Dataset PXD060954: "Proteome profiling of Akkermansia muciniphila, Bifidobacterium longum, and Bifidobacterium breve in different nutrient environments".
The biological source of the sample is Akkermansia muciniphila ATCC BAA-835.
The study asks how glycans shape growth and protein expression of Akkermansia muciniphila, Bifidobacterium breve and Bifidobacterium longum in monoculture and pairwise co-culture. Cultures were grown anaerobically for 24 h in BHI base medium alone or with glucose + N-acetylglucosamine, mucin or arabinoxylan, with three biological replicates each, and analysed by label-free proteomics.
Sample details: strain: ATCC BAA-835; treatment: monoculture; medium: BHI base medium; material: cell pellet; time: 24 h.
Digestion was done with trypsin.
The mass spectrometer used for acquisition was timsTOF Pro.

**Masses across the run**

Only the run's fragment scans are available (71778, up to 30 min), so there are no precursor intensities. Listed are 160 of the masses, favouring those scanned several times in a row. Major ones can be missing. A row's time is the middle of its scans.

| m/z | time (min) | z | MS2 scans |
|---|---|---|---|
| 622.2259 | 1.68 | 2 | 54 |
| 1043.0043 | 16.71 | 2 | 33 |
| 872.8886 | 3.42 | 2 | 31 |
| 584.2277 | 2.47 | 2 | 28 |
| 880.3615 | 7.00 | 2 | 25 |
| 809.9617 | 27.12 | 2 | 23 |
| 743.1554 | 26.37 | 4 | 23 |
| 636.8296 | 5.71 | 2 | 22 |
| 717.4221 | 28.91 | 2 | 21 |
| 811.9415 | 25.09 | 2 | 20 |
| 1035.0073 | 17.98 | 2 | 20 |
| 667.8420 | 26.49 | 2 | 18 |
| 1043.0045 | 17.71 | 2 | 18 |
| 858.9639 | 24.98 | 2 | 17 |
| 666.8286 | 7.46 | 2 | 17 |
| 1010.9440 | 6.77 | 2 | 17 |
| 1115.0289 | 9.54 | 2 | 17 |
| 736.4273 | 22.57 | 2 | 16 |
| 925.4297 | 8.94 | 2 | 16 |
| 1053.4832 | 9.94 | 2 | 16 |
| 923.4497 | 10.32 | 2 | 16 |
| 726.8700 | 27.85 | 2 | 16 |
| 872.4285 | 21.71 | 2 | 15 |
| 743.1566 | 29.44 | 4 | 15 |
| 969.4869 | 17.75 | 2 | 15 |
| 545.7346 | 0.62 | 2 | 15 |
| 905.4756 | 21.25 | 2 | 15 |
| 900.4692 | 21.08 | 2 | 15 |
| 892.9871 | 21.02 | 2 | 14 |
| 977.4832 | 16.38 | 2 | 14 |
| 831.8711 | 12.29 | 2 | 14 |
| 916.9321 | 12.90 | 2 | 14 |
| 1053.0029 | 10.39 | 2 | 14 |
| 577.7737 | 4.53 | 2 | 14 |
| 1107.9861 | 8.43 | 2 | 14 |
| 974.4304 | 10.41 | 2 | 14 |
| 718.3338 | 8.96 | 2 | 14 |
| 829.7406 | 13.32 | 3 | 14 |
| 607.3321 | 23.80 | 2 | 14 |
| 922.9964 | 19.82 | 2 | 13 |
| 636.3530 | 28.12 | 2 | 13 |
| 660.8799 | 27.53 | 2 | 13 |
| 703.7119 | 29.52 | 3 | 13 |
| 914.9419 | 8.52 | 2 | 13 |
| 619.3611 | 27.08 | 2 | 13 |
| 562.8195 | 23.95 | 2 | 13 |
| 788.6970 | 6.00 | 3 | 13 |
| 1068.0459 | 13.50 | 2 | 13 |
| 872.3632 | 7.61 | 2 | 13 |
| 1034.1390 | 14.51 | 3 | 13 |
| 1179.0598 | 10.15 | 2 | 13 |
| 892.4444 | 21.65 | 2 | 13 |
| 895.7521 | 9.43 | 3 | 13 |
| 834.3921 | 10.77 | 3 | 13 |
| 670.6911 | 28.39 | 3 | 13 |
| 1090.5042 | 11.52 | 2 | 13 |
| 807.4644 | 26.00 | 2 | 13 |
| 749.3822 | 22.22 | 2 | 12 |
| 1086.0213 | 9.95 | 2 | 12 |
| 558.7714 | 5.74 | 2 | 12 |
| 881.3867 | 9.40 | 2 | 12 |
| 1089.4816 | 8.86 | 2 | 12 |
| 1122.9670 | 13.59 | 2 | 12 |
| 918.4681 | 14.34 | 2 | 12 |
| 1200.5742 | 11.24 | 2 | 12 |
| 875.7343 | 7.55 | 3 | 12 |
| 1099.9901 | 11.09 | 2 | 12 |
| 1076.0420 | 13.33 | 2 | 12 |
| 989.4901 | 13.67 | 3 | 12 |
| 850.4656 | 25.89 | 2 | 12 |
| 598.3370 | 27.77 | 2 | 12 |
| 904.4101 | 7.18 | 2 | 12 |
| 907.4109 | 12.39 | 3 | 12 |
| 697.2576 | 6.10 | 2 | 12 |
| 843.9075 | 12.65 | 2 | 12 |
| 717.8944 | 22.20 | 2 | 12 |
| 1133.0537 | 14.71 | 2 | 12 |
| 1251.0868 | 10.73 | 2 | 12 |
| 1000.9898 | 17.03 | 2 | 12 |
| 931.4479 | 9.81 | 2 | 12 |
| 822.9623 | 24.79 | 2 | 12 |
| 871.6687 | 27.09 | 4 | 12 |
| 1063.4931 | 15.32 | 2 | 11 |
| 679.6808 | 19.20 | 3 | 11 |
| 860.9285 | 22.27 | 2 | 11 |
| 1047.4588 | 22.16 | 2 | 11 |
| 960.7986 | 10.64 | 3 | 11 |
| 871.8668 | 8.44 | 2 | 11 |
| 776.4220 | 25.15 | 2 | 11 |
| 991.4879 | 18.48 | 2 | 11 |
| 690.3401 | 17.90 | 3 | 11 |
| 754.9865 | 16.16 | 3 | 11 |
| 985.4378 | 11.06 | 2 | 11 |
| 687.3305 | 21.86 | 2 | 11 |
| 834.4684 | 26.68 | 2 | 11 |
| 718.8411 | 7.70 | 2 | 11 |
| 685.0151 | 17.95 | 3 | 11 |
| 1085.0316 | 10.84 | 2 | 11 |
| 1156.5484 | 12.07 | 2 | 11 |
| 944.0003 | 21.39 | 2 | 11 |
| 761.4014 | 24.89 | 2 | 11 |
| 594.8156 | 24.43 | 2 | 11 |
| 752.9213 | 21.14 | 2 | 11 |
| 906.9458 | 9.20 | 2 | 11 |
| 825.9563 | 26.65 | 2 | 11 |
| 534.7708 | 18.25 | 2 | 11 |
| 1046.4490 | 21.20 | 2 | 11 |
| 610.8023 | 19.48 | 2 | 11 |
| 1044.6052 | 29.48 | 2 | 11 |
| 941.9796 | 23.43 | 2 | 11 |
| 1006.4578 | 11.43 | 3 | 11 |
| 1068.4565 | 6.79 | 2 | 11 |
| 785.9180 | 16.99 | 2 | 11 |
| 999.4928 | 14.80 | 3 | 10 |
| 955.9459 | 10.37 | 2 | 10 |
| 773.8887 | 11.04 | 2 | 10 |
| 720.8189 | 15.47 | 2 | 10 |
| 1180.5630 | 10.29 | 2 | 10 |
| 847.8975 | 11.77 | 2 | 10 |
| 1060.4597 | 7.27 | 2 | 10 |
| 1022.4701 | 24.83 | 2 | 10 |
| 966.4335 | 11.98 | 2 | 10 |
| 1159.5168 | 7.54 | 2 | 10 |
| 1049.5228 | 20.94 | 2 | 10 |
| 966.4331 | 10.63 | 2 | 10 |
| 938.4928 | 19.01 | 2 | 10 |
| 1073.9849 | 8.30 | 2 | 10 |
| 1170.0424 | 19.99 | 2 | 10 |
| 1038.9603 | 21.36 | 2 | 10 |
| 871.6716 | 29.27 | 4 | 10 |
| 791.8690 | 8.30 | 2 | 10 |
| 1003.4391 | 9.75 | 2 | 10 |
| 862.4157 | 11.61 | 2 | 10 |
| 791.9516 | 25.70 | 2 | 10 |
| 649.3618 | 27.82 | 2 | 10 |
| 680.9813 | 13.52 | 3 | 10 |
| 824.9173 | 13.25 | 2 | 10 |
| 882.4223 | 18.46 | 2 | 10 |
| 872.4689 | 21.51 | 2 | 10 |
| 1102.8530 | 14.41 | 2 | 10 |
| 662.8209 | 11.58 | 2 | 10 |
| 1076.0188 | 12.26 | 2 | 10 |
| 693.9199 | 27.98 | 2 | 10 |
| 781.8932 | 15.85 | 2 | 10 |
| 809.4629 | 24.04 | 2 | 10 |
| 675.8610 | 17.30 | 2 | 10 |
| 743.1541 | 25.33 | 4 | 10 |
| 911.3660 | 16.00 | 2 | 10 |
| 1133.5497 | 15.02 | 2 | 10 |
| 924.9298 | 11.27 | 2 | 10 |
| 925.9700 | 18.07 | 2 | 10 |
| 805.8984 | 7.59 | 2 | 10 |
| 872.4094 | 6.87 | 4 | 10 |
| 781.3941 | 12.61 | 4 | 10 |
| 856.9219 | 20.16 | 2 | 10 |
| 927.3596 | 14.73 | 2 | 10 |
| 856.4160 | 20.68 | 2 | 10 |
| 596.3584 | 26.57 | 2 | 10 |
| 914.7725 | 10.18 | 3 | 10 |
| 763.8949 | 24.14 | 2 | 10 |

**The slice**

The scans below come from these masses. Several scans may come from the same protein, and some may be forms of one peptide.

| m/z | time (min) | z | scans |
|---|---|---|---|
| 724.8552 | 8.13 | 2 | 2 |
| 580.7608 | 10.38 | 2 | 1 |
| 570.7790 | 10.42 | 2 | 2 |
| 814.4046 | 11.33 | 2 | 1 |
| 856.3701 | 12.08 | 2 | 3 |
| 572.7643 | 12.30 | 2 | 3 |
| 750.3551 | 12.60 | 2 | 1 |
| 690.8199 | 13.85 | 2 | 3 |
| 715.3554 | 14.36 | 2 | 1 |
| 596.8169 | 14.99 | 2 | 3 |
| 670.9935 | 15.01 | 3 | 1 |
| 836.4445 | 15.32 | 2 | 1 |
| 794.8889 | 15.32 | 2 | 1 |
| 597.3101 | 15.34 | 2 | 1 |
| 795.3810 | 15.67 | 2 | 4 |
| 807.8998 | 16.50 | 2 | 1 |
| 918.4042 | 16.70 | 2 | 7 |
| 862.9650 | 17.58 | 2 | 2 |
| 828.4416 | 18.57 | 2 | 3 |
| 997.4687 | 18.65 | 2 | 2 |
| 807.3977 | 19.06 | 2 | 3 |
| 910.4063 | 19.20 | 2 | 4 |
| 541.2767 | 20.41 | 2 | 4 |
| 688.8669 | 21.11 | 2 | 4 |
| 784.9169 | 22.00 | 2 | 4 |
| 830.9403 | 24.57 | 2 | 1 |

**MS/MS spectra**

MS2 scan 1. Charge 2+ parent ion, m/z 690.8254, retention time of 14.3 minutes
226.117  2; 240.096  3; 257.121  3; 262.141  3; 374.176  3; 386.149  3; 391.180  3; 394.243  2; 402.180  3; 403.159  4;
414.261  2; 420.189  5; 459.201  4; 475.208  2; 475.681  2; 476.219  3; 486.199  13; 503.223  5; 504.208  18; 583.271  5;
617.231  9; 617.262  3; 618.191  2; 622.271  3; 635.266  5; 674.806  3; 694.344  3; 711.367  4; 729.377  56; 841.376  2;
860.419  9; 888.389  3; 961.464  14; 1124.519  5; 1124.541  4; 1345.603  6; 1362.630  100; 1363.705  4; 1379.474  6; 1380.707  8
Peptide: QQYTMPQLEDK
Posterior probability: 0.99
Source protein: Biopolymer transport protein ExbD/TolR (Amuc_1239, B2URH9)
Fragment ions: 729.377 (y6) | 504.208 (b4-NH3) | 961.464 (y8) | 860.419 (y7) | 420.189 (b3) | 583.271 (internal PQLED) | 503.223 (b4-H2O) | 1124.519 (y9) | 403.159 (b3-NH3) | 711.367 (y6-H2O) | 240.096 (b2-NH3) | 262.141 (y2) | 402.180 (b3-H2O) | 257.121 (b2) | 391.180 (y3) | 226.117 (internal PQ)

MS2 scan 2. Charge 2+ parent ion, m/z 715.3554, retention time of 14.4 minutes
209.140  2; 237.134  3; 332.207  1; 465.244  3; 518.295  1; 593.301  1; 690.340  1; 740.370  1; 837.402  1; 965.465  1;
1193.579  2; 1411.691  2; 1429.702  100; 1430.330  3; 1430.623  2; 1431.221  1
Peptide: HVLDQFGDETIR
Posterior probability: 0.90
Source protein: SufBD protein (Amuc_0489, B2UNV7)
Fragment ions: 1429.702 (precursor) | 237.134 (b2) | 465.244 (b4) | 1193.579 (y10) | 209.140 (a2) | 518.295 (y4) | 837.402 (y7) | 690.340 (y6) | 593.301 (b5) | 965.465 (y8) | 332.207 (b3-H2O) | 740.370 (b6)

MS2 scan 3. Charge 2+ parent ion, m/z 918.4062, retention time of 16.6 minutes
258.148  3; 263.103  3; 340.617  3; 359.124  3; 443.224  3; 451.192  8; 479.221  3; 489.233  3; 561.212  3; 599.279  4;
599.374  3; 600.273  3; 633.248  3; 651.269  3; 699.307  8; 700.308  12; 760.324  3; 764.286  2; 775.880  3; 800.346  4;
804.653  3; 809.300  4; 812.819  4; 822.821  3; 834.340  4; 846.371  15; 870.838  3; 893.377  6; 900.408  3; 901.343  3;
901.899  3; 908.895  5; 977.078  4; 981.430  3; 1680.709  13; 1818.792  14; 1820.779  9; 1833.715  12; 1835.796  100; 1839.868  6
Peptide: GVSGSTQNQMFTFEM[Oxidation]R
Posterior probability: 0.90
Source protein: Meso-diaminopimelate D-dehydrogenase (Amuc_0581, B2UPE1)
Fragment ions: 1835.796 (precursor) | 846.371 (y6) | 451.192 (y3) | 699.307 (y5) | 599.279 (b7-H2O) | 600.273 (b7-NH3) | 489.233 (b6)

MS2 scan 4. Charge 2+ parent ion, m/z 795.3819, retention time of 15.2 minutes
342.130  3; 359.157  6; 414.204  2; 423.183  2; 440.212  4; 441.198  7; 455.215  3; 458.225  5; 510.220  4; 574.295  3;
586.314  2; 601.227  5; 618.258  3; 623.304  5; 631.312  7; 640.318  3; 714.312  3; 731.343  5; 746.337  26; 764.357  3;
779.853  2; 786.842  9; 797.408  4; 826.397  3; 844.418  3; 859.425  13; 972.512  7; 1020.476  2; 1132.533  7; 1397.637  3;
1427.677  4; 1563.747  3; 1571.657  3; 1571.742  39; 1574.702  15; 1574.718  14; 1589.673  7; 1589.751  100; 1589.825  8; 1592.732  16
Peptide: QETVC[Carbamidomethyl]ILN[Deamidated]GDGAGVR
Posterior probability: 0.99
Source protein: SufBD protein (Amuc_0489, B2UNV7)
Fragment ions: 1589.751 (precursor) | 746.337 (y8) | 859.425 (y9) | 441.198 (b4-NH3) | 1132.533 (y11) | 631.312 (y7) | 972.512 (y10) | 359.157 (b3) | 601.227 (b5-NH3) | 731.343 (b6) | 458.225 (b4) | 440.212 (b4-H2O) | 826.397 (b7-H2O) | 714.312 (b6-NH3) | 618.258 (b5) | 342.130 (b3-NH3) | 1397.637 (b14-H2O) | 574.295 (y6) | 844.418 (b7)

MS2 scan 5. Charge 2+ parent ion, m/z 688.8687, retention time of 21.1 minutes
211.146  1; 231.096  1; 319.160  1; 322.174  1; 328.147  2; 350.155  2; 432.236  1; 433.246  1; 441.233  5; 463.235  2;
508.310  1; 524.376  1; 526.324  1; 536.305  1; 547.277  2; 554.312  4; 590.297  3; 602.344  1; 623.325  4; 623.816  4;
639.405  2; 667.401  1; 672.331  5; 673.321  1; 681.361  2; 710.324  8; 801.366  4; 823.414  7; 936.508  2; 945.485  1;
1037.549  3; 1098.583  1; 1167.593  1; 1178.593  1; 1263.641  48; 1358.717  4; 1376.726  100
Peptide: LPETLLYDLDGK
Posterior probability: 0.99
Source protein: Uncharacterized protein (Amuc_0851, B2UQE9)
Fragment ions: 1376.726 (precursor) | 1263.641 (y11) | 710.324 (y6) | 823.414 (y7) | 441.233 (b4) | 623.816 (y11-NH3++) | 554.312 (b5) | 623.325 (y11-H2O++) | 1037.549 (y9) | 936.508 (y8) | 639.405 (a6) | 328.147 (internal PET) | 547.277 (y5) | 231.096 (internal ET) | 945.485 (b8) | 667.401 (b6) | 526.324 (a5) | 319.160 (y3) | 211.146 (b2) | 536.305 (b5-H2O) | 322.174 (b3-H2O)
Probable co-eluting peptide: FMALLEPVDDAR/2 at m/z 688.85, with 350.155 (b3) | 463.235 (b4) | 672.331 (y6) | 801.366 (y7) | 1098.583 (y10)

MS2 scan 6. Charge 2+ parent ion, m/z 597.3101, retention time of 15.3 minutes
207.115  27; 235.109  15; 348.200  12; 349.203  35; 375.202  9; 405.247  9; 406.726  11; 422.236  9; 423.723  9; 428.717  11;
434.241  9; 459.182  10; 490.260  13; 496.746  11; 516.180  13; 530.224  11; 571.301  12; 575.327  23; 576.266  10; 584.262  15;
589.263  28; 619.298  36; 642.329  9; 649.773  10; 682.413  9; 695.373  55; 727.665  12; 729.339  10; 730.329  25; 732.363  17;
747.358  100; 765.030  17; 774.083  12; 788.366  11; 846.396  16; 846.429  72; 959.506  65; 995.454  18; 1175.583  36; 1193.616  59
Peptide: YALVQELN[Deamidated]SR
Posterior probability: 0.90
Source protein: SufBD protein (Amuc_0489, B2UNV7)
Fragment ions: 747.358 (y6) | 846.429 (y7) | 959.506 (y8) | 1193.616 (precursor) | 619.298 (y5) | 207.115 (a2) | 730.329 (y6-NH3) | 575.327 (b5) | 235.109 (b2) | 490.260 (y4) | 729.339 (y6-H2O) | 423.723 (y7++)

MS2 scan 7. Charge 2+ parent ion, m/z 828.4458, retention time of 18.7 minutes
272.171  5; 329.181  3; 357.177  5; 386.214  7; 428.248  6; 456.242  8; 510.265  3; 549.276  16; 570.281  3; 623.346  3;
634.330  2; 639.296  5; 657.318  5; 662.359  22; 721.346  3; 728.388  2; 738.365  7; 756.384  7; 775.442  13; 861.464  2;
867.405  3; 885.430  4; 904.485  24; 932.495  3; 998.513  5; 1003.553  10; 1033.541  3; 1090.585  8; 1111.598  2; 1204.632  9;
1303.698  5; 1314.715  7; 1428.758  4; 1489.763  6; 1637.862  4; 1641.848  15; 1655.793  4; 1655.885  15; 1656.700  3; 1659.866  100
Peptide: INNPALTAQVMVASAR
Posterior probability: 0.90
Source protein: Meso-diaminopimelate D-dehydrogenase (Amuc_0581, B2UPE1)
Fragment ions: 1655.885 (precursor) | 386.214 (y4-H2O) | 1314.715 (y13) | 1428.758 (y14) | 1033.541 (y10) | 623.346 (b6) | 932.495 (y9) | 510.265 (b5) | 861.464 (y8) | 634.330 (y6)

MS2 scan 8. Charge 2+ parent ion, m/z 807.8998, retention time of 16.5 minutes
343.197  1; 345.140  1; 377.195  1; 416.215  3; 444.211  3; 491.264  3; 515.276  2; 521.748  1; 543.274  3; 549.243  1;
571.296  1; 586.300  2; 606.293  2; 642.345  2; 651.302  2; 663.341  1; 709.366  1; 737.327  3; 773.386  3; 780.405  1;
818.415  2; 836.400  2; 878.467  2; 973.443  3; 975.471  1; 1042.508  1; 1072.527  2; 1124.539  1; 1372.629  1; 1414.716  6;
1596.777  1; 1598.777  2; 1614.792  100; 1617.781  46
Peptide: AESGVVVHVMDAC[Carbamidomethyl]LK
Posterior probability: 0.99
Source protein: Biopolymer transport protein ExbD/TolR (Amuc_1239, B2URH9)
Fragment ions: 1614.792 (precursor) | 1414.716 (y13) | 491.264 (y4) | 444.211 (b5) | 737.327 (y6) | 543.274 (b6) | 416.215 (a5) | 836.400 (y7) | 586.300 (y10++) | 878.467 (b9) | 1072.527 (y9) | 642.345 (b7) | 606.293 (y5) | 1124.539 (b11) | 345.140 (b4)

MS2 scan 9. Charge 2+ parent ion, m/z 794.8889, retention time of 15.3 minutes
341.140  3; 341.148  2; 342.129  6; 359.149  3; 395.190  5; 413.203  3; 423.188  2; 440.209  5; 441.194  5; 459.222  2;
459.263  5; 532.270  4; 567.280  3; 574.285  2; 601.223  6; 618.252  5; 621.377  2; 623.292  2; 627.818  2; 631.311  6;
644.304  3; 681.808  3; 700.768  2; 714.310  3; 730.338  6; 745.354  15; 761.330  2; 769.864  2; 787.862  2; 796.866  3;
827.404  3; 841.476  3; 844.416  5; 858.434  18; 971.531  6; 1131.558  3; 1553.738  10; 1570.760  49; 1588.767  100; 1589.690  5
Against scan 4, this peptide measures about 0.99 Da lighter. Recurring here: scan 4's b3, b5, b7, y6 and y7. Moved by the same mass: scan 4's y8 to 745.354, y9 to 858.434, y10 to 971.531, y11 to 1131.558.
Peptide: QETVC[Carbamidomethyl]ILNGDGAGVR
Posterior probability: 0.99
Source protein: SufBD protein (Amuc_0489, B2UNV7)
Fragment ions: 1588.767 (precursor) | 858.434 (y9) | 745.354 (y8) | 631.311 (y7) | 342.129 (b3-NH3) | 971.531 (y10) | 601.223 (b5-NH3) | 441.194 (b4-NH3) | 459.263 (y5) | 440.209 (b4-H2O) | 844.416 (b7) | 618.252 (b5) | 714.310 (b6-NH3) | 1131.558 (y11) | 359.149 (b3) | 341.148 (b3-H2O) | 574.285 (y6)

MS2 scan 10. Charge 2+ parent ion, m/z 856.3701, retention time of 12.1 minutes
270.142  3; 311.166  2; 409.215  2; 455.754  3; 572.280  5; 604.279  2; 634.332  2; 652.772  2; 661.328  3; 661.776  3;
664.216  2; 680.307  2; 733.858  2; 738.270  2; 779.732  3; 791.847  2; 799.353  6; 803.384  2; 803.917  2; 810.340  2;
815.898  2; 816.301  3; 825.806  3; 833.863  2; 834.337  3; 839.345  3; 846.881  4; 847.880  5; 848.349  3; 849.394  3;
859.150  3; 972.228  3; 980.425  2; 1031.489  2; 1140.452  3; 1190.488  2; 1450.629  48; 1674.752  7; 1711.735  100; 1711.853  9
Peptide: NFPNVC[Carbamidomethyl]TTHTYDDK
Posterior probability: 0.90
Source protein: Biotin synthase (bioB, B2UNW0)
Fragment ions: 1711.735 (precursor) | 1450.629 (b12) | 799.353 (y13++) | 572.280 (b5) | 1140.452 (y9) | 980.425 (y8)

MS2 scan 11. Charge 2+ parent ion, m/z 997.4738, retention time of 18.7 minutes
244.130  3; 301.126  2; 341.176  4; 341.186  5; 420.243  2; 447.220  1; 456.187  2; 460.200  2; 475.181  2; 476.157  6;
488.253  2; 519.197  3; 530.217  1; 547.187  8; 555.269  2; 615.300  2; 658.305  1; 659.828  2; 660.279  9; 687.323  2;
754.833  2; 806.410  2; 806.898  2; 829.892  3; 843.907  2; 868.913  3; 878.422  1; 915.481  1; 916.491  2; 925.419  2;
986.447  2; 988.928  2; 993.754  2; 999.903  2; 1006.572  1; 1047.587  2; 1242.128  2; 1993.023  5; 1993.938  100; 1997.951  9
Peptide: [Gln->pyro-Glu]-QFC[Carbamidomethyl]GALQQYHLSSASSVK
Posterior probability: 0.90
Source protein: SufBD protein (Amuc_0489, B2UNV7)
Fragment ions: 1993.938 (precursor) | 660.279 (b6) | 547.187 (b5) | 476.157 (b4) | 519.197 (a5) | 420.243 (y4) | 915.481 (y9)

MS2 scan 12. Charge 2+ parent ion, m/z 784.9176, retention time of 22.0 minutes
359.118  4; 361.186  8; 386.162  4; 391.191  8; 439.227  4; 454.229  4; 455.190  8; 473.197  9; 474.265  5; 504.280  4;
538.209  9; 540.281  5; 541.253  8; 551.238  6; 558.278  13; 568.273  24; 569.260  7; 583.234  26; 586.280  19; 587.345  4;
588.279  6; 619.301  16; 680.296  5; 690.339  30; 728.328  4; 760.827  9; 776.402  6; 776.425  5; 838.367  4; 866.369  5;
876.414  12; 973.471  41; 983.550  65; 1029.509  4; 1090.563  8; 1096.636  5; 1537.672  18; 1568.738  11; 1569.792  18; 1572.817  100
Peptide: AEANSIPGLEILADR
Posterior probability: 0.90
Source protein: SufBD protein (Amuc_0489, B2UNV7)
Fragment ions: 983.550 (y9) | 568.273 (b6-H2O) | 586.280 (b6) | 473.197 (b5) | 455.190 (b5-H2O) | 361.186 (y3) | 569.260 (b6-NH3) | 776.402 (precursor-NH3++) | 474.265 (y4) | 1096.636 (y10) | 587.345 (y5) | 386.162 (b4)

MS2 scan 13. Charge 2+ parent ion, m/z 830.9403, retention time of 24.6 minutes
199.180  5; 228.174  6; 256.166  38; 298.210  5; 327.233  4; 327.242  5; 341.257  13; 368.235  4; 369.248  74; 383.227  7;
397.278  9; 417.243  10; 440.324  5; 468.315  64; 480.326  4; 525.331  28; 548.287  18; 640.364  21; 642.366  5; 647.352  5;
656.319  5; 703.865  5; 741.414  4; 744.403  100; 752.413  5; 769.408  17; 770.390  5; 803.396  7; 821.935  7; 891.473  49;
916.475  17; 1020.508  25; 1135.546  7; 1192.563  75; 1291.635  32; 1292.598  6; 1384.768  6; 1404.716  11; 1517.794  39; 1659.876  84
Peptide: none found
Seems to contain ions of: AALIVGDEFPVMELR/2 at m/z 830.44, with 256.166 (b3) | 369.248 (b4) | 417.243 (y3) | 468.315 (b5) | 548.287 (y4) | 640.364 (b7) | 647.352 (y5) | 744.403 (y6) | 769.408 (b8) | 891.473 (y7) | 916.475 (b9) | 1135.546 (y9) | 1192.563 (y10) | 1291.635 (y11) | 1404.716 (y12) | 1517.794 (y13)

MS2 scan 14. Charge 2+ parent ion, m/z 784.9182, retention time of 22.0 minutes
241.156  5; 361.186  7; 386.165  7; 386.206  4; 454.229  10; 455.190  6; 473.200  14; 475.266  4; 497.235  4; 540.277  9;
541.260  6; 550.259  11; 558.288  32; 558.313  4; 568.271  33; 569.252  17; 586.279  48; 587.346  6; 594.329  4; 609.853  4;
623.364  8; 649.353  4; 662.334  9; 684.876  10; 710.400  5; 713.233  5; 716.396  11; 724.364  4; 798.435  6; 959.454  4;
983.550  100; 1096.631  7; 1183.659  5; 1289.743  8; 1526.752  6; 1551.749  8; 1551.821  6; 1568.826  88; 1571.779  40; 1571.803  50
Same precursor as scan 12 and at about the same time. Recurring here: scan 12's b4, b5, b6, y3, y5, y9 and y10.
Peptide: AEANSIPGLEILADR
Posterior probability: 0.99
Source protein: SufBD protein (Amuc_0489, B2UNV7)
Fragment ions: 983.550 (y9) | 1568.826 (precursor) | 586.279 (b6) | 568.271 (b6-H2O) | 558.288 (a6) | 569.252 (b6-NH3) | 473.200 (b5) | 716.396 (y6) | 684.876 (y13++) | 386.165 (b4) | 361.186 (y3) | 1096.631 (y10) | 455.190 (b5-H2O) | 587.346 (y5) | 1183.659 (y11) | 649.353 (y12++)

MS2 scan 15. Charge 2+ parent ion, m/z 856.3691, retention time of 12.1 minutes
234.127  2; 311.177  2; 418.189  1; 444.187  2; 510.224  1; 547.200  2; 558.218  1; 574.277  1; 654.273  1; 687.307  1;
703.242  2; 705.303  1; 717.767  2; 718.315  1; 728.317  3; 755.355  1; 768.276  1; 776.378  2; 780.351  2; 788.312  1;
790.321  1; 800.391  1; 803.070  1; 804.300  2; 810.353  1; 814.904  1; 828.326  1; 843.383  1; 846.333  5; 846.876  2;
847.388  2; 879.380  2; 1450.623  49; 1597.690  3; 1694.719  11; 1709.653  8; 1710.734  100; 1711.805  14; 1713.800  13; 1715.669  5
Peptide: NFPNVC[Carbamidomethyl]TTHTYDDK
Posterior probability: 0.60
Not ruled out: anything else 0.40
Source protein: Biotin synthase (bioB, B2UNW0), if the peptide is right
Fragment ions: 1450.623 (b12) | 1597.690 (y13) | 879.380 (y7) | 234.127 (a2)

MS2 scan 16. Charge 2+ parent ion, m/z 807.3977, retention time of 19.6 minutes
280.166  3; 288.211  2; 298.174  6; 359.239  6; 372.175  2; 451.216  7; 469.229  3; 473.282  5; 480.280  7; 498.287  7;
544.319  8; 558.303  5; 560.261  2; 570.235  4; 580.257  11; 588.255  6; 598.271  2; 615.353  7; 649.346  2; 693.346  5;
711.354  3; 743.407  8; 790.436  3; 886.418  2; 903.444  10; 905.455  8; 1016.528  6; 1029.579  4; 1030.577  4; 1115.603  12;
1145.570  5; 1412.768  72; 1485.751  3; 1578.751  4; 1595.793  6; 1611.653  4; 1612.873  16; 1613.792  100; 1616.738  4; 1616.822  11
Peptide: EPLEELC[Carbamidomethyl]QAANAIR
Posterior probability: 0.99
Source protein: Biotin synthase (bioB, B2UNW0)
Fragment ions: 1613.792 (precursor) | 580.257 (b5-H2O) | 903.444 (y8) | 544.319 (y5) | 743.407 (y7) | 615.353 (y6) | 451.216 (b4-H2O) | 1016.528 (y9) | 359.239 (y3) | 693.346 (b6-H2O) | 1145.570 (y10) | 473.282 (y4) | 711.354 (b6) | 469.229 (b4) | 598.271 (b5) | 372.175 (internal LEE) | 886.418 (y8-NH3)

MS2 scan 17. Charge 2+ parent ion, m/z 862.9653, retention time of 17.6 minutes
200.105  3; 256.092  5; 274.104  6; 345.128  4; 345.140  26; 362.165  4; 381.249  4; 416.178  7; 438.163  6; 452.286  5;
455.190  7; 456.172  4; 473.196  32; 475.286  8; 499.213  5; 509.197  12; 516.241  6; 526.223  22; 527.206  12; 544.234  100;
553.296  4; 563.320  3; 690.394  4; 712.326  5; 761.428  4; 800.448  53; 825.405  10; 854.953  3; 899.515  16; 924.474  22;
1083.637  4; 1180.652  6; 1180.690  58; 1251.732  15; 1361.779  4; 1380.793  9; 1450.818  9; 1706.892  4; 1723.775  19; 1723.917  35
Peptide: not identified
Seems to contain ions of: DSAAQAPALVPEVQVTK/2 at m/z 862.46, with 274.104 (b3) | 345.140 (b4) | 473.196 (b5) | 475.286 (y4) | 544.234 (b6) | 712.326 (b8) | 800.448 (y7) | 825.405 (b9) | 899.515 (y8) | 924.474 (b10) | 1083.637 (y10) | 1180.690 (y11) | 1251.732 (y12) | 1450.818 (y14)

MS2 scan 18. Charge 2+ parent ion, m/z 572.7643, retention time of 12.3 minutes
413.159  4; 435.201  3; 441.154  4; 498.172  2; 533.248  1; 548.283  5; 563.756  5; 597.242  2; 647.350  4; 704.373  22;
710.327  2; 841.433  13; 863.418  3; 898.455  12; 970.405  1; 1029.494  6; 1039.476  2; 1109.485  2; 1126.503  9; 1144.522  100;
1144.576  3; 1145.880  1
Peptide: DMGHGVLMER
Posterior probability: 0.99
Source protein: Meso-diaminopimelate D-dehydrogenase (Amuc_0581, B2UPE1)
Fragment ions: 1144.522 (precursor) | 704.373 (y6) | 841.433 (y7) | 898.455 (y8) | 1029.494 (y9) | 548.283 (y4) | 563.756 (precursor-H2O++) | 441.154 (b4) | 413.159 (a4) | 647.350 (y5) | 435.201 (y3) | 498.172 (b5) | 597.242 (b6) | 710.327 (b7) | 970.405 (b9)

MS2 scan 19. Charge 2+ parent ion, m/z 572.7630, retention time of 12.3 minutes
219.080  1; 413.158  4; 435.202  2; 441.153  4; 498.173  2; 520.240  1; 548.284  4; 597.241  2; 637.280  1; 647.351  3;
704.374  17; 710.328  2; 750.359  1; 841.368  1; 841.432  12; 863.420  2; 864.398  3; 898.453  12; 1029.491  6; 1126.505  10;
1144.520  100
Same precursor as scan 18 and at about the same time. Recurring here: scan 18's b7, y3, y4, y5, y6, y7, y8 and y9.
Peptide: DMGHGVLMER
Posterior probability: 0.99
Source protein: Meso-diaminopimelate D-dehydrogenase (Amuc_0581, B2UPE1)
Fragment ions: 1144.520 (precursor) | 704.374 (y6) | 898.453 (y8) | 841.432 (y7) | 1029.491 (y9) | 548.284 (y4) | 413.158 (a4) | 441.153 (b4) | 647.351 (y5) | 498.173 (b5) | 710.328 (b7) | 597.241 (b6) | 435.202 (y3) | 219.080 (a2) | 841.368 (b8)

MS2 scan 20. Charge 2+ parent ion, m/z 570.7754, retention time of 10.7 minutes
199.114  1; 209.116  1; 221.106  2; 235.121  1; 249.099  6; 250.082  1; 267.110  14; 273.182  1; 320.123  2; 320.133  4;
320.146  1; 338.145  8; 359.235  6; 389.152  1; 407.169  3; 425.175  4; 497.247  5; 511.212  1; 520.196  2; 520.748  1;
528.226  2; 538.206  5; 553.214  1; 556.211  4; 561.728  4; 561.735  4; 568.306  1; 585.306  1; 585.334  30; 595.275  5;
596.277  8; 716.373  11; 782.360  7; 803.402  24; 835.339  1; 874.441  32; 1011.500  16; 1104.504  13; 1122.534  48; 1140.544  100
Peptide: EHASMPEALR
Posterior probability: 0.99
Source protein: SufBD protein (Amuc_0489, B2UNV7)
Fragment ions: 1140.544 (precursor) | 874.441 (y8) | 585.334 (y5) | 803.402 (y7) | 1011.500 (y9) | 267.110 (b2) | 716.373 (y6) | 338.145 (b3) | 359.235 (y3) | 249.099 (b2-H2O) | 538.206 (b5-H2O) | 497.247 (y9-H2O++) | 556.211 (b5) | 425.175 (b4) | 320.133 (b3-H2O) | 407.169 (b4-H2O) | 568.306 (y5-NH3) | 835.339 (b8-H2O)

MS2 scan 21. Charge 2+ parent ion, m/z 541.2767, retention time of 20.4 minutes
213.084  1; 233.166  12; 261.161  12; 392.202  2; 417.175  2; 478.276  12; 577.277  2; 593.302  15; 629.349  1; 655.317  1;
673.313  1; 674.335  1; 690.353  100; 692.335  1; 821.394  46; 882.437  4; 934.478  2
Peptide: FIMPDGFVR
Posterior probability: 0.99
Source protein: Biotin synthase (bioB, B2UNW0)
Fragment ions: 690.353 (y6) | 821.394 (y7) | 593.302 (y5) | 233.166 (a2) | 478.276 (y4) | 261.161 (b2) | 392.202 (b3) | 934.478 (y8) | 417.175 (internal PDGF)

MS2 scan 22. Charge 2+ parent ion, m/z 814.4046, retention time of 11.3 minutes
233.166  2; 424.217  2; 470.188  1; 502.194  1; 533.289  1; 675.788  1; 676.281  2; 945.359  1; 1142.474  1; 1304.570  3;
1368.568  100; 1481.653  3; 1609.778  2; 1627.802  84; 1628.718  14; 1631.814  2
Peptide: KYLETETETLGSEK
Posterior probability: 0.60
Not ruled out: anything else 0.40
Source protein: SufBD protein (Amuc_0489, B2UNV7), if the peptide is right
Fragment ions: 1627.802 (precursor) | 424.217 (b7-H2O++) | 533.289 (y5)

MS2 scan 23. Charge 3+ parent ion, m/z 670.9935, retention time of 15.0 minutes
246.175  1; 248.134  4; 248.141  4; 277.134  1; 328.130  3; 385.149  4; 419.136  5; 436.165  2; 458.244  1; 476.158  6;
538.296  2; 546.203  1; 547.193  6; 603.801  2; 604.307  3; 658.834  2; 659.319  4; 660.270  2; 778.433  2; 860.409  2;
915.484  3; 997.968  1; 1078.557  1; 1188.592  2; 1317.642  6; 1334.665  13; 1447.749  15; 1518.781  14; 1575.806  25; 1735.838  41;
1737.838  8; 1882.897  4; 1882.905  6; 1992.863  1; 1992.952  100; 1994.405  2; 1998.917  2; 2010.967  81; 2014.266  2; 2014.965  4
Peptide: QFC[Carbamidomethyl]GALQQYHLSSASSVK
Posterior probability: 0.99
Source protein: SufBD protein (Amuc_0489, B2UNV7)
Fragment ions: 2010.967 (precursor) | 1735.838 (y16) | 1575.806 (y15) | 1447.749 (y13) | 1518.781 (y14) | 1334.665 (y12) | 1317.642 (y12-NH3) | 476.158 (b4-NH3) | 1882.905 (y17) | 547.193 (b5-NH3) | 419.136 (b3-NH3) | 659.319 (y12-NH3++) | 248.141 (a2) | 604.307 (y11++ iso1) | 915.484 (y9) | 603.801 (y11++) | 660.270 (b6-NH3) | 658.834 (y12-H2O++) | 1188.592 (y11-H2O) | 778.433 (y8) | 436.165 (b3) | 1078.557 (y10) | 458.244 (y9++) | 546.203 (b5-H2O)

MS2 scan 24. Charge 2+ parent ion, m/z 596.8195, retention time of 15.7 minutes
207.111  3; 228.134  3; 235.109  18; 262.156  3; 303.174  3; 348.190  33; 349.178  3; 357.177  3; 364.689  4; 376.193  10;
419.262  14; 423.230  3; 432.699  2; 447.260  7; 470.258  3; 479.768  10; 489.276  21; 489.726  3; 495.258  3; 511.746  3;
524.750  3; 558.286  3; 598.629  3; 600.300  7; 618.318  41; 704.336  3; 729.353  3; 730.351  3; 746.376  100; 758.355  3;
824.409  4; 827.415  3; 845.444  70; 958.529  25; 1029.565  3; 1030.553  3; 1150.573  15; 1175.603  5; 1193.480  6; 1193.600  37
Against scan 6, the neutral mass is about 0.98 Da lighter. Recurring here: scan 6's b2. Shifted by that mass, divided by the ion's charge: that scan's y4 to 489.276, y5 to 618.318, y6 to 746.376, y7 to 845.444, y7++ to 423.230.
Peptide: YALVQELNSR
Posterior probability: 0.99
Source protein: SufBD protein (Amuc_0489, B2UNV7)
Fragment ions: 746.376 (y6) | 845.444 (y7) | 618.318 (y5) | 348.190 (b3) | 958.529 (y8) | 489.276 (y4) | 235.109 (b2) | 419.262 (a4) | 479.768 (y8++) | 376.193 (y3) | 447.260 (b4) | 364.689 (y6-H2O++) | 423.230 (y7++) | 470.258 (internal LVQE) | 1029.565 (y9) | 228.134 (internal VQ) | 558.286 (b5-NH3) | 207.111 (a2) | 357.177 (internal VQE) | 729.353 (y6-NH3)

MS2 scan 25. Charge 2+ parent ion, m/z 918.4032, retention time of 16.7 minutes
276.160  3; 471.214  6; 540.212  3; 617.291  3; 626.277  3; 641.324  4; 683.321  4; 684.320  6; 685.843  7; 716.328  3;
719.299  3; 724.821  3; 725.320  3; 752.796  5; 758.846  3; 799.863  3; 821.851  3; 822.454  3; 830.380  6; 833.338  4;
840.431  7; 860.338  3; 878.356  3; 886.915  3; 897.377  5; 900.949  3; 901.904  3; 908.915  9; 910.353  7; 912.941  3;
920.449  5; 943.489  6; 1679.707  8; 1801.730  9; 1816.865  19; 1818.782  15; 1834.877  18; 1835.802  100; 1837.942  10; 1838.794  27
Peptide: GVSGSTQNQM[Oxidation]FTFEMR
Posterior probability: 0.90
Source protein: Meso-diaminopimelate D-dehydrogenase (Amuc_0581, B2UPE1)
Fragment ions: 1835.802 (precursor) | 1679.707 (y14) | 683.321 (y5) | 725.320 (y11++ iso1) | 617.291 (b7) | 724.821 (y11++)

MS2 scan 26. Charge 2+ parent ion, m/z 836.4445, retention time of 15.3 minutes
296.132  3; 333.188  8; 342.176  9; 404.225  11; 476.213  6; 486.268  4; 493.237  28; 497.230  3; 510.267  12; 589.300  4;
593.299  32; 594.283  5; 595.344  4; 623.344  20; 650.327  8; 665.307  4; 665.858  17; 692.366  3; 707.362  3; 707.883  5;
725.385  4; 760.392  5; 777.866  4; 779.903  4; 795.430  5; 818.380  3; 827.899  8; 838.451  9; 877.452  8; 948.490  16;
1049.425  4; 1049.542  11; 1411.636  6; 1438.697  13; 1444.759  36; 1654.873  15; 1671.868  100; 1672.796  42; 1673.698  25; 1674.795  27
Against scan 7, the neutral mass is about 16.00 Da heavier. Shared peaks include that scan's b5 and b6. Shifted by that mass: that scan's y6 to 650.327, y8 to 877.452, y9 to 948.490, y10 to 1049.542, y14 to 1444.759.
Peptide: INNPALTAQVM[Oxidation]VASAR
Posterior probability: 0.99
Source protein: Meso-diaminopimelate D-dehydrogenase (Amuc_0581, B2UPE1)
Fragment ions: 1444.759 (y14) | 493.237 (b5-NH3) | 623.344 (b6) | 665.858 (y13++) | 948.490 (y9) | 510.267 (b5) | 1049.542 (y10) | 404.225 (y4) | 342.176 (b3) | 877.452 (y8) | 333.188 (y3) | 650.327 (y6) | 795.430 (b8) | 486.268 (y5-NH3) | 779.903 (y15++) | 707.362 (b7-NH3)

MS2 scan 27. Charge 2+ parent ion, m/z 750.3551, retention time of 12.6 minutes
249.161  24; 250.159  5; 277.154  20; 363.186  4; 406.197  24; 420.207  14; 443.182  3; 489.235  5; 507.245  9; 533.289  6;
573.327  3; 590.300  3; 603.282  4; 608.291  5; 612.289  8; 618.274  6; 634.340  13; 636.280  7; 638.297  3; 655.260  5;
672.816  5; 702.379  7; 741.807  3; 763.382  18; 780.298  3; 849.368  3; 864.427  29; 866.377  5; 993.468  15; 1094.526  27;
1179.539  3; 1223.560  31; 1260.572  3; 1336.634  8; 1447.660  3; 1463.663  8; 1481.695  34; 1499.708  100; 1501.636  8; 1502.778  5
Peptide: YLETETETLGSEK
Posterior probability: 0.99
Source protein: SufBD protein (Amuc_0489, B2UNV7)
Fragment ions: 1499.708 (precursor) | 1223.560 (y11) | 864.427 (y8) | 1094.526 (y10) | 249.161 (a2) | 406.197 (b3) | 277.154 (b2) | 763.382 (y7) | 993.468 (y9) | 420.207 (y4) | 634.340 (y6) | 507.245 (b4) | 612.289 (y11++) | 1336.634 (y12) | 636.280 (b5) | 533.289 (y5) | 618.274 (b5-H2O) | 608.291 (a5) | 489.235 (b4-H2O) | 866.377 (b7) | 603.282 (y11-H2O++) | 363.186 (y3)

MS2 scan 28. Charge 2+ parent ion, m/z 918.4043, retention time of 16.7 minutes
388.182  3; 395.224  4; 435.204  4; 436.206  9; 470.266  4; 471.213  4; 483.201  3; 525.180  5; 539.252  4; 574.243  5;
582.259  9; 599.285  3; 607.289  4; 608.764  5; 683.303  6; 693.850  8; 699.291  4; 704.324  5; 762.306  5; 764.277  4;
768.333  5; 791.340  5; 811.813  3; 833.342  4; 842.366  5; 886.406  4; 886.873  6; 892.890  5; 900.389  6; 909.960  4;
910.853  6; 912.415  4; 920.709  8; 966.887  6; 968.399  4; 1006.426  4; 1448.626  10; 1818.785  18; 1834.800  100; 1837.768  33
Peptide: GVSGSTQNQM[Oxidation]FTFEMR
Posterior probability: 0.90
Source protein: Meso-diaminopimelate D-dehydrogenase (Amuc_0581, B2UPE1)
Fragment ions: 1448.626 (y11) | 768.333 (y12++) | 842.366 (b9-NH3) | 1006.426 (b10) | 886.406 (precursor-CH4SO++) | 435.204 (y3) | 388.182 (b5)

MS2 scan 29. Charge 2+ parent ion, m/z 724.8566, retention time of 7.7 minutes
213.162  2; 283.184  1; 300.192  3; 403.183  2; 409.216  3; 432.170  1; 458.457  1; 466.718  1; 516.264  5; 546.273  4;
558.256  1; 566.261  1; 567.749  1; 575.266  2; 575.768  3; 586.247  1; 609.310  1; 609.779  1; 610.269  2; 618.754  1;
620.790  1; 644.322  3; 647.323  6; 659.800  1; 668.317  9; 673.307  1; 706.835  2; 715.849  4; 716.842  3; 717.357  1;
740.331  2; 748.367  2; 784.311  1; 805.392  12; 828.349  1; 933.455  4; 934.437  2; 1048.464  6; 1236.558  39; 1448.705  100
Peptide: IVSTDQGTTHYAR
Posterior probability: 0.99
Source protein: Uncharacterized protein (Amuc_0250, B2UME4)
Fragment ions: 1448.705 (precursor) | 1236.558 (y11) | 805.392 (y7) | 668.317 (y12++) | 1048.464 (y9) | 647.323 (y5) | 516.264 (b5) | 715.849 (precursor-H2O++) | 546.273 (y4) | 933.455 (y8) | 300.192 (b3) | 409.216 (y3) | 644.322 (b6) | 610.269 (y11-NH3++) | 748.367 (y6) | 213.162 (b2) | 575.266 (y10++) | 403.183 (internal VSTD) | 609.779 (y11-H2O++) | 566.261 (y10-H2O++) | 659.800 (y12-NH3++) | 432.170 (internal STDQ)

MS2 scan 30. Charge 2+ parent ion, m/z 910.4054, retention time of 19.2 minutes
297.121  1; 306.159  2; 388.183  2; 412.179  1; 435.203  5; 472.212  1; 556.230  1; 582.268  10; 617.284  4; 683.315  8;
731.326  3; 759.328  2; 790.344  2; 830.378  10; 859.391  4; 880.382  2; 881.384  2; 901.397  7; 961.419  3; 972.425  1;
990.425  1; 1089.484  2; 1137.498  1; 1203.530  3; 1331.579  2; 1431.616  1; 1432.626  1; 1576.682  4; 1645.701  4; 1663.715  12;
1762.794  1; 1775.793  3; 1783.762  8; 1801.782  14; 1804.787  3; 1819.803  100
Compared with scan 25, the neutral mass is about 16.00 Da lighter. The peaks in common include scan 25's b7 and y5. Shifted by that mass: scan 25's y14 to 1663.715.
Peptide: GVSGSTQNQMFTFEMR
Posterior probability: 0.99
Source protein: Meso-diaminopimelate D-dehydrogenase (Amuc_0581, B2UPE1)
Fragment ions: 1819.803 (precursor) | 1663.715 (y14) | 830.378 (y6) | 582.268 (y4) | 683.315 (y5) | 901.397 (precursor-H2O++) | 435.203 (y3) | 859.391 (b9) | 1576.682 (y13) | 1645.701 (b15) | 617.284 (b7) | 961.419 (y7) | 731.326 (b8) | 1203.530 (y9) | 306.159 (y2) | 1089.484 (y8) | 388.183 (b5) | 1331.579 (y10) | 1137.498 (b11) | 1762.794 (y15) | 472.212 (internal TQNQ) | 1432.626 (y11) | 990.425 (b10) | 972.425 (b10-H2O)

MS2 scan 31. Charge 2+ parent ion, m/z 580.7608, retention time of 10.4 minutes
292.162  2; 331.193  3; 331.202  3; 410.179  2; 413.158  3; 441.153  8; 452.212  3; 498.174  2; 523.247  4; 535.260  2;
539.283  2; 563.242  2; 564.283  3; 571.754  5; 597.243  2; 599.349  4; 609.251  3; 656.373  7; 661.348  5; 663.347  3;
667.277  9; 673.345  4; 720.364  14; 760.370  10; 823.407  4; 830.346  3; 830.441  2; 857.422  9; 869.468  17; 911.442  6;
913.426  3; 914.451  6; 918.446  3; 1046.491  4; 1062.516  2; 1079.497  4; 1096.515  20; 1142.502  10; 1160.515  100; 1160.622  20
Against scan 18, the neutral mass is about 15.99 Da heavier. Recurring here: scan 18's b4, b5 and b6. Shifted by that mass: that scan's y4 to 564.283, y5 to 663.347, y6 to 720.364, y7 to 857.422, y8 to 914.451.
Peptide: DMGHGVLM[Oxidation]ER
Posterior probability: 0.99
Source protein: Meso-diaminopimelate D-dehydrogenase (Amuc_0581, B2UPE1)
Fragment ions: 1160.515 (precursor) | 720.364 (y6) | 857.422 (y7) | 441.153 (b4) | 656.373 (y6-CH4SO) | 914.451 (y8) | 571.754 (precursor-H2O++) | 599.349 (y5-CH4SO) | 523.247 (y9++) | 564.283 (y4) | 663.347 (y5) | 413.158 (a4) | 597.243 (b6) | 498.174 (b5)

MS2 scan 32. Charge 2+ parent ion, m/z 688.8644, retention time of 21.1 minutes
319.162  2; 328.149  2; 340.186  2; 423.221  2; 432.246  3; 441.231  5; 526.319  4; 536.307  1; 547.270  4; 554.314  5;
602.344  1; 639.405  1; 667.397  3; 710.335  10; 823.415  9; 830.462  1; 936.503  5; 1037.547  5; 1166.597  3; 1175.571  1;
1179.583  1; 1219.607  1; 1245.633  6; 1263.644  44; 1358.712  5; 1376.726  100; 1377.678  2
The same precursor as scan 5 and at about the same time. Shared peaks include that scan's b6, y3, y5, y6, y7, y8, y9 and y11.
Peptide: LPETLLYDLDGK
Posterior probability: 0.99
Source protein: Uncharacterized protein (Amuc_0851, B2UQE9)
Fragment ions: 1376.726 (precursor) | 1263.644 (y11) | 710.335 (y6) | 823.415 (y7) | 1245.633 (y11-H2O) | 554.314 (b5) | 441.231 (b4) | 936.503 (y8) | 1037.547 (y9) | 547.270 (y5) | 526.319 (a5) | 432.246 (y4) | 1166.597 (y10) | 667.397 (b6) | 340.186 (b3) | 328.149 (internal PET) | 423.221 (b4-H2O) | 319.162 (y3) | 536.307 (b5-H2O) | 639.405 (a6) | 830.462 (b7)

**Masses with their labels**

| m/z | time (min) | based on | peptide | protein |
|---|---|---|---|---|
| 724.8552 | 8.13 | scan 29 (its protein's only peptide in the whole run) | IVSTDQGTTHYAR | Uncharacterized protein (B2UME4) (rests on one peptide) |
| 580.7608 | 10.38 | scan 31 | DMGHGVLM[Oxidation]ER | Meso-diaminopimelate D-dehydrogenase (B2UPE1) |
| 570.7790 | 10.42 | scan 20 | EHASMPEALR | SufBD protein (B2UNV7) |
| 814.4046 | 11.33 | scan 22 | KYLETETETLGSEK (uncertain) | SufBD protein (B2UNV7), if the peptide is right |
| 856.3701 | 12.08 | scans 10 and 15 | NFPNVC[Carbamidomethyl]TTHTYDDK | bioB |
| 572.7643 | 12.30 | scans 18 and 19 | DMGHGVLMER | Meso-diaminopimelate D-dehydrogenase (B2UPE1) |
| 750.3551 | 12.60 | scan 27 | YLETETETLGSEK | SufBD protein (B2UNV7) |
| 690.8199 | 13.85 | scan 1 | QQYTMPQLEDK | Biopolymer transport protein ExbD/TolR (B2URH9) |
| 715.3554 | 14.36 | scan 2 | HVLDQFGDETIR | SufBD protein (B2UNV7) |
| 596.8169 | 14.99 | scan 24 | YALVQELNSR | SufBD protein (B2UNV7) |
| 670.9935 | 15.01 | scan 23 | QFC[Carbamidomethyl]GALQQYHLSSASSVK | SufBD protein (B2UNV7) |
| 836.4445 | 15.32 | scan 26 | INNPALTAQVM[Oxidation]VASAR | Meso-diaminopimelate D-dehydrogenase (B2UPE1) |
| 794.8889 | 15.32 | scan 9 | QETVC[Carbamidomethyl]ILNGDGAGVR | SufBD protein (B2UNV7) |
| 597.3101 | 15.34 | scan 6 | YALVQELN[Deamidated]SR | SufBD protein (B2UNV7) |
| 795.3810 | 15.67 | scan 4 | QETVC[Carbamidomethyl]ILN[Deamidated]GDGAGVR | SufBD protein (B2UNV7) |
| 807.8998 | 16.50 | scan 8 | AESGVVVHVMDAC[Carbamidomethyl]LK | Biopolymer transport protein ExbD/TolR (B2URH9) |
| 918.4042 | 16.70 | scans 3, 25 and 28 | GVSGSTQNQM[Oxidation]FTFEMR | Meso-diaminopimelate D-dehydrogenase (B2UPE1) |
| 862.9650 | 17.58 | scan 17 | no label | - |
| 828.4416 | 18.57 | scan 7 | INNPALTAQVMVASAR | Meso-diaminopimelate D-dehydrogenase (B2UPE1) |
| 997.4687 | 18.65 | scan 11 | [Gln->pyro-Glu]-QFC[Carbamidomethyl]GALQQYHLSSASSVK | SufBD protein (B2UNV7) |
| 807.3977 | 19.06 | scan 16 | EPLEELC[Carbamidomethyl]QAANAIR | bioB |
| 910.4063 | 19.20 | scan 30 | GVSGSTQNQMFTFEMR | Meso-diaminopimelate D-dehydrogenase (B2UPE1) |
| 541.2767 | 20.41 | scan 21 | FIMPDGFVR | bioB |
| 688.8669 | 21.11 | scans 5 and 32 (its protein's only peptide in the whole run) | LPETLLYDLDGK | Uncharacterized protein (B2UQE9) (rests on one peptide) |
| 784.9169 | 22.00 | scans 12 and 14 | AEANSIPGLEILADR | SufBD protein (B2UNV7) |
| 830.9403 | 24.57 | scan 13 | no label | - |

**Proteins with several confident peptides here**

- Scans 1 and 8: 2 peptides of Biopolymer transport protein ExbD/TolR (Amuc_1239, B2URH9). These scans cover residues 77-87 and 108-122 of its 148 residues.
- Scans 2, 4, 6, 9, 11, 12, 14, 20, 23, 24 and 27: 7 peptides of SufBD protein (Amuc_0489, B2UNV7). These scans cover residues 73-82, 120-132, 198-225, 256-270, 342-356 and 397-408 of its 417 residues. Scan 22 may belong here too.
- Scans 3, 7, 18, 19, 25, 26, 28, 30 and 31: 3 peptides of Meso-diaminopimelate D-dehydrogenase (Amuc_0581, B2UPE1). These scans cover residues 218-227 and 229-260 of its 293 residues.
- Scans 10, 16 and 21: 3 peptides of Biotin synthase (bioB, B2UNW0). These scans cover residues 28-41, 170-183 and 260-268 of its 321 residues. Scan 15 may belong here too.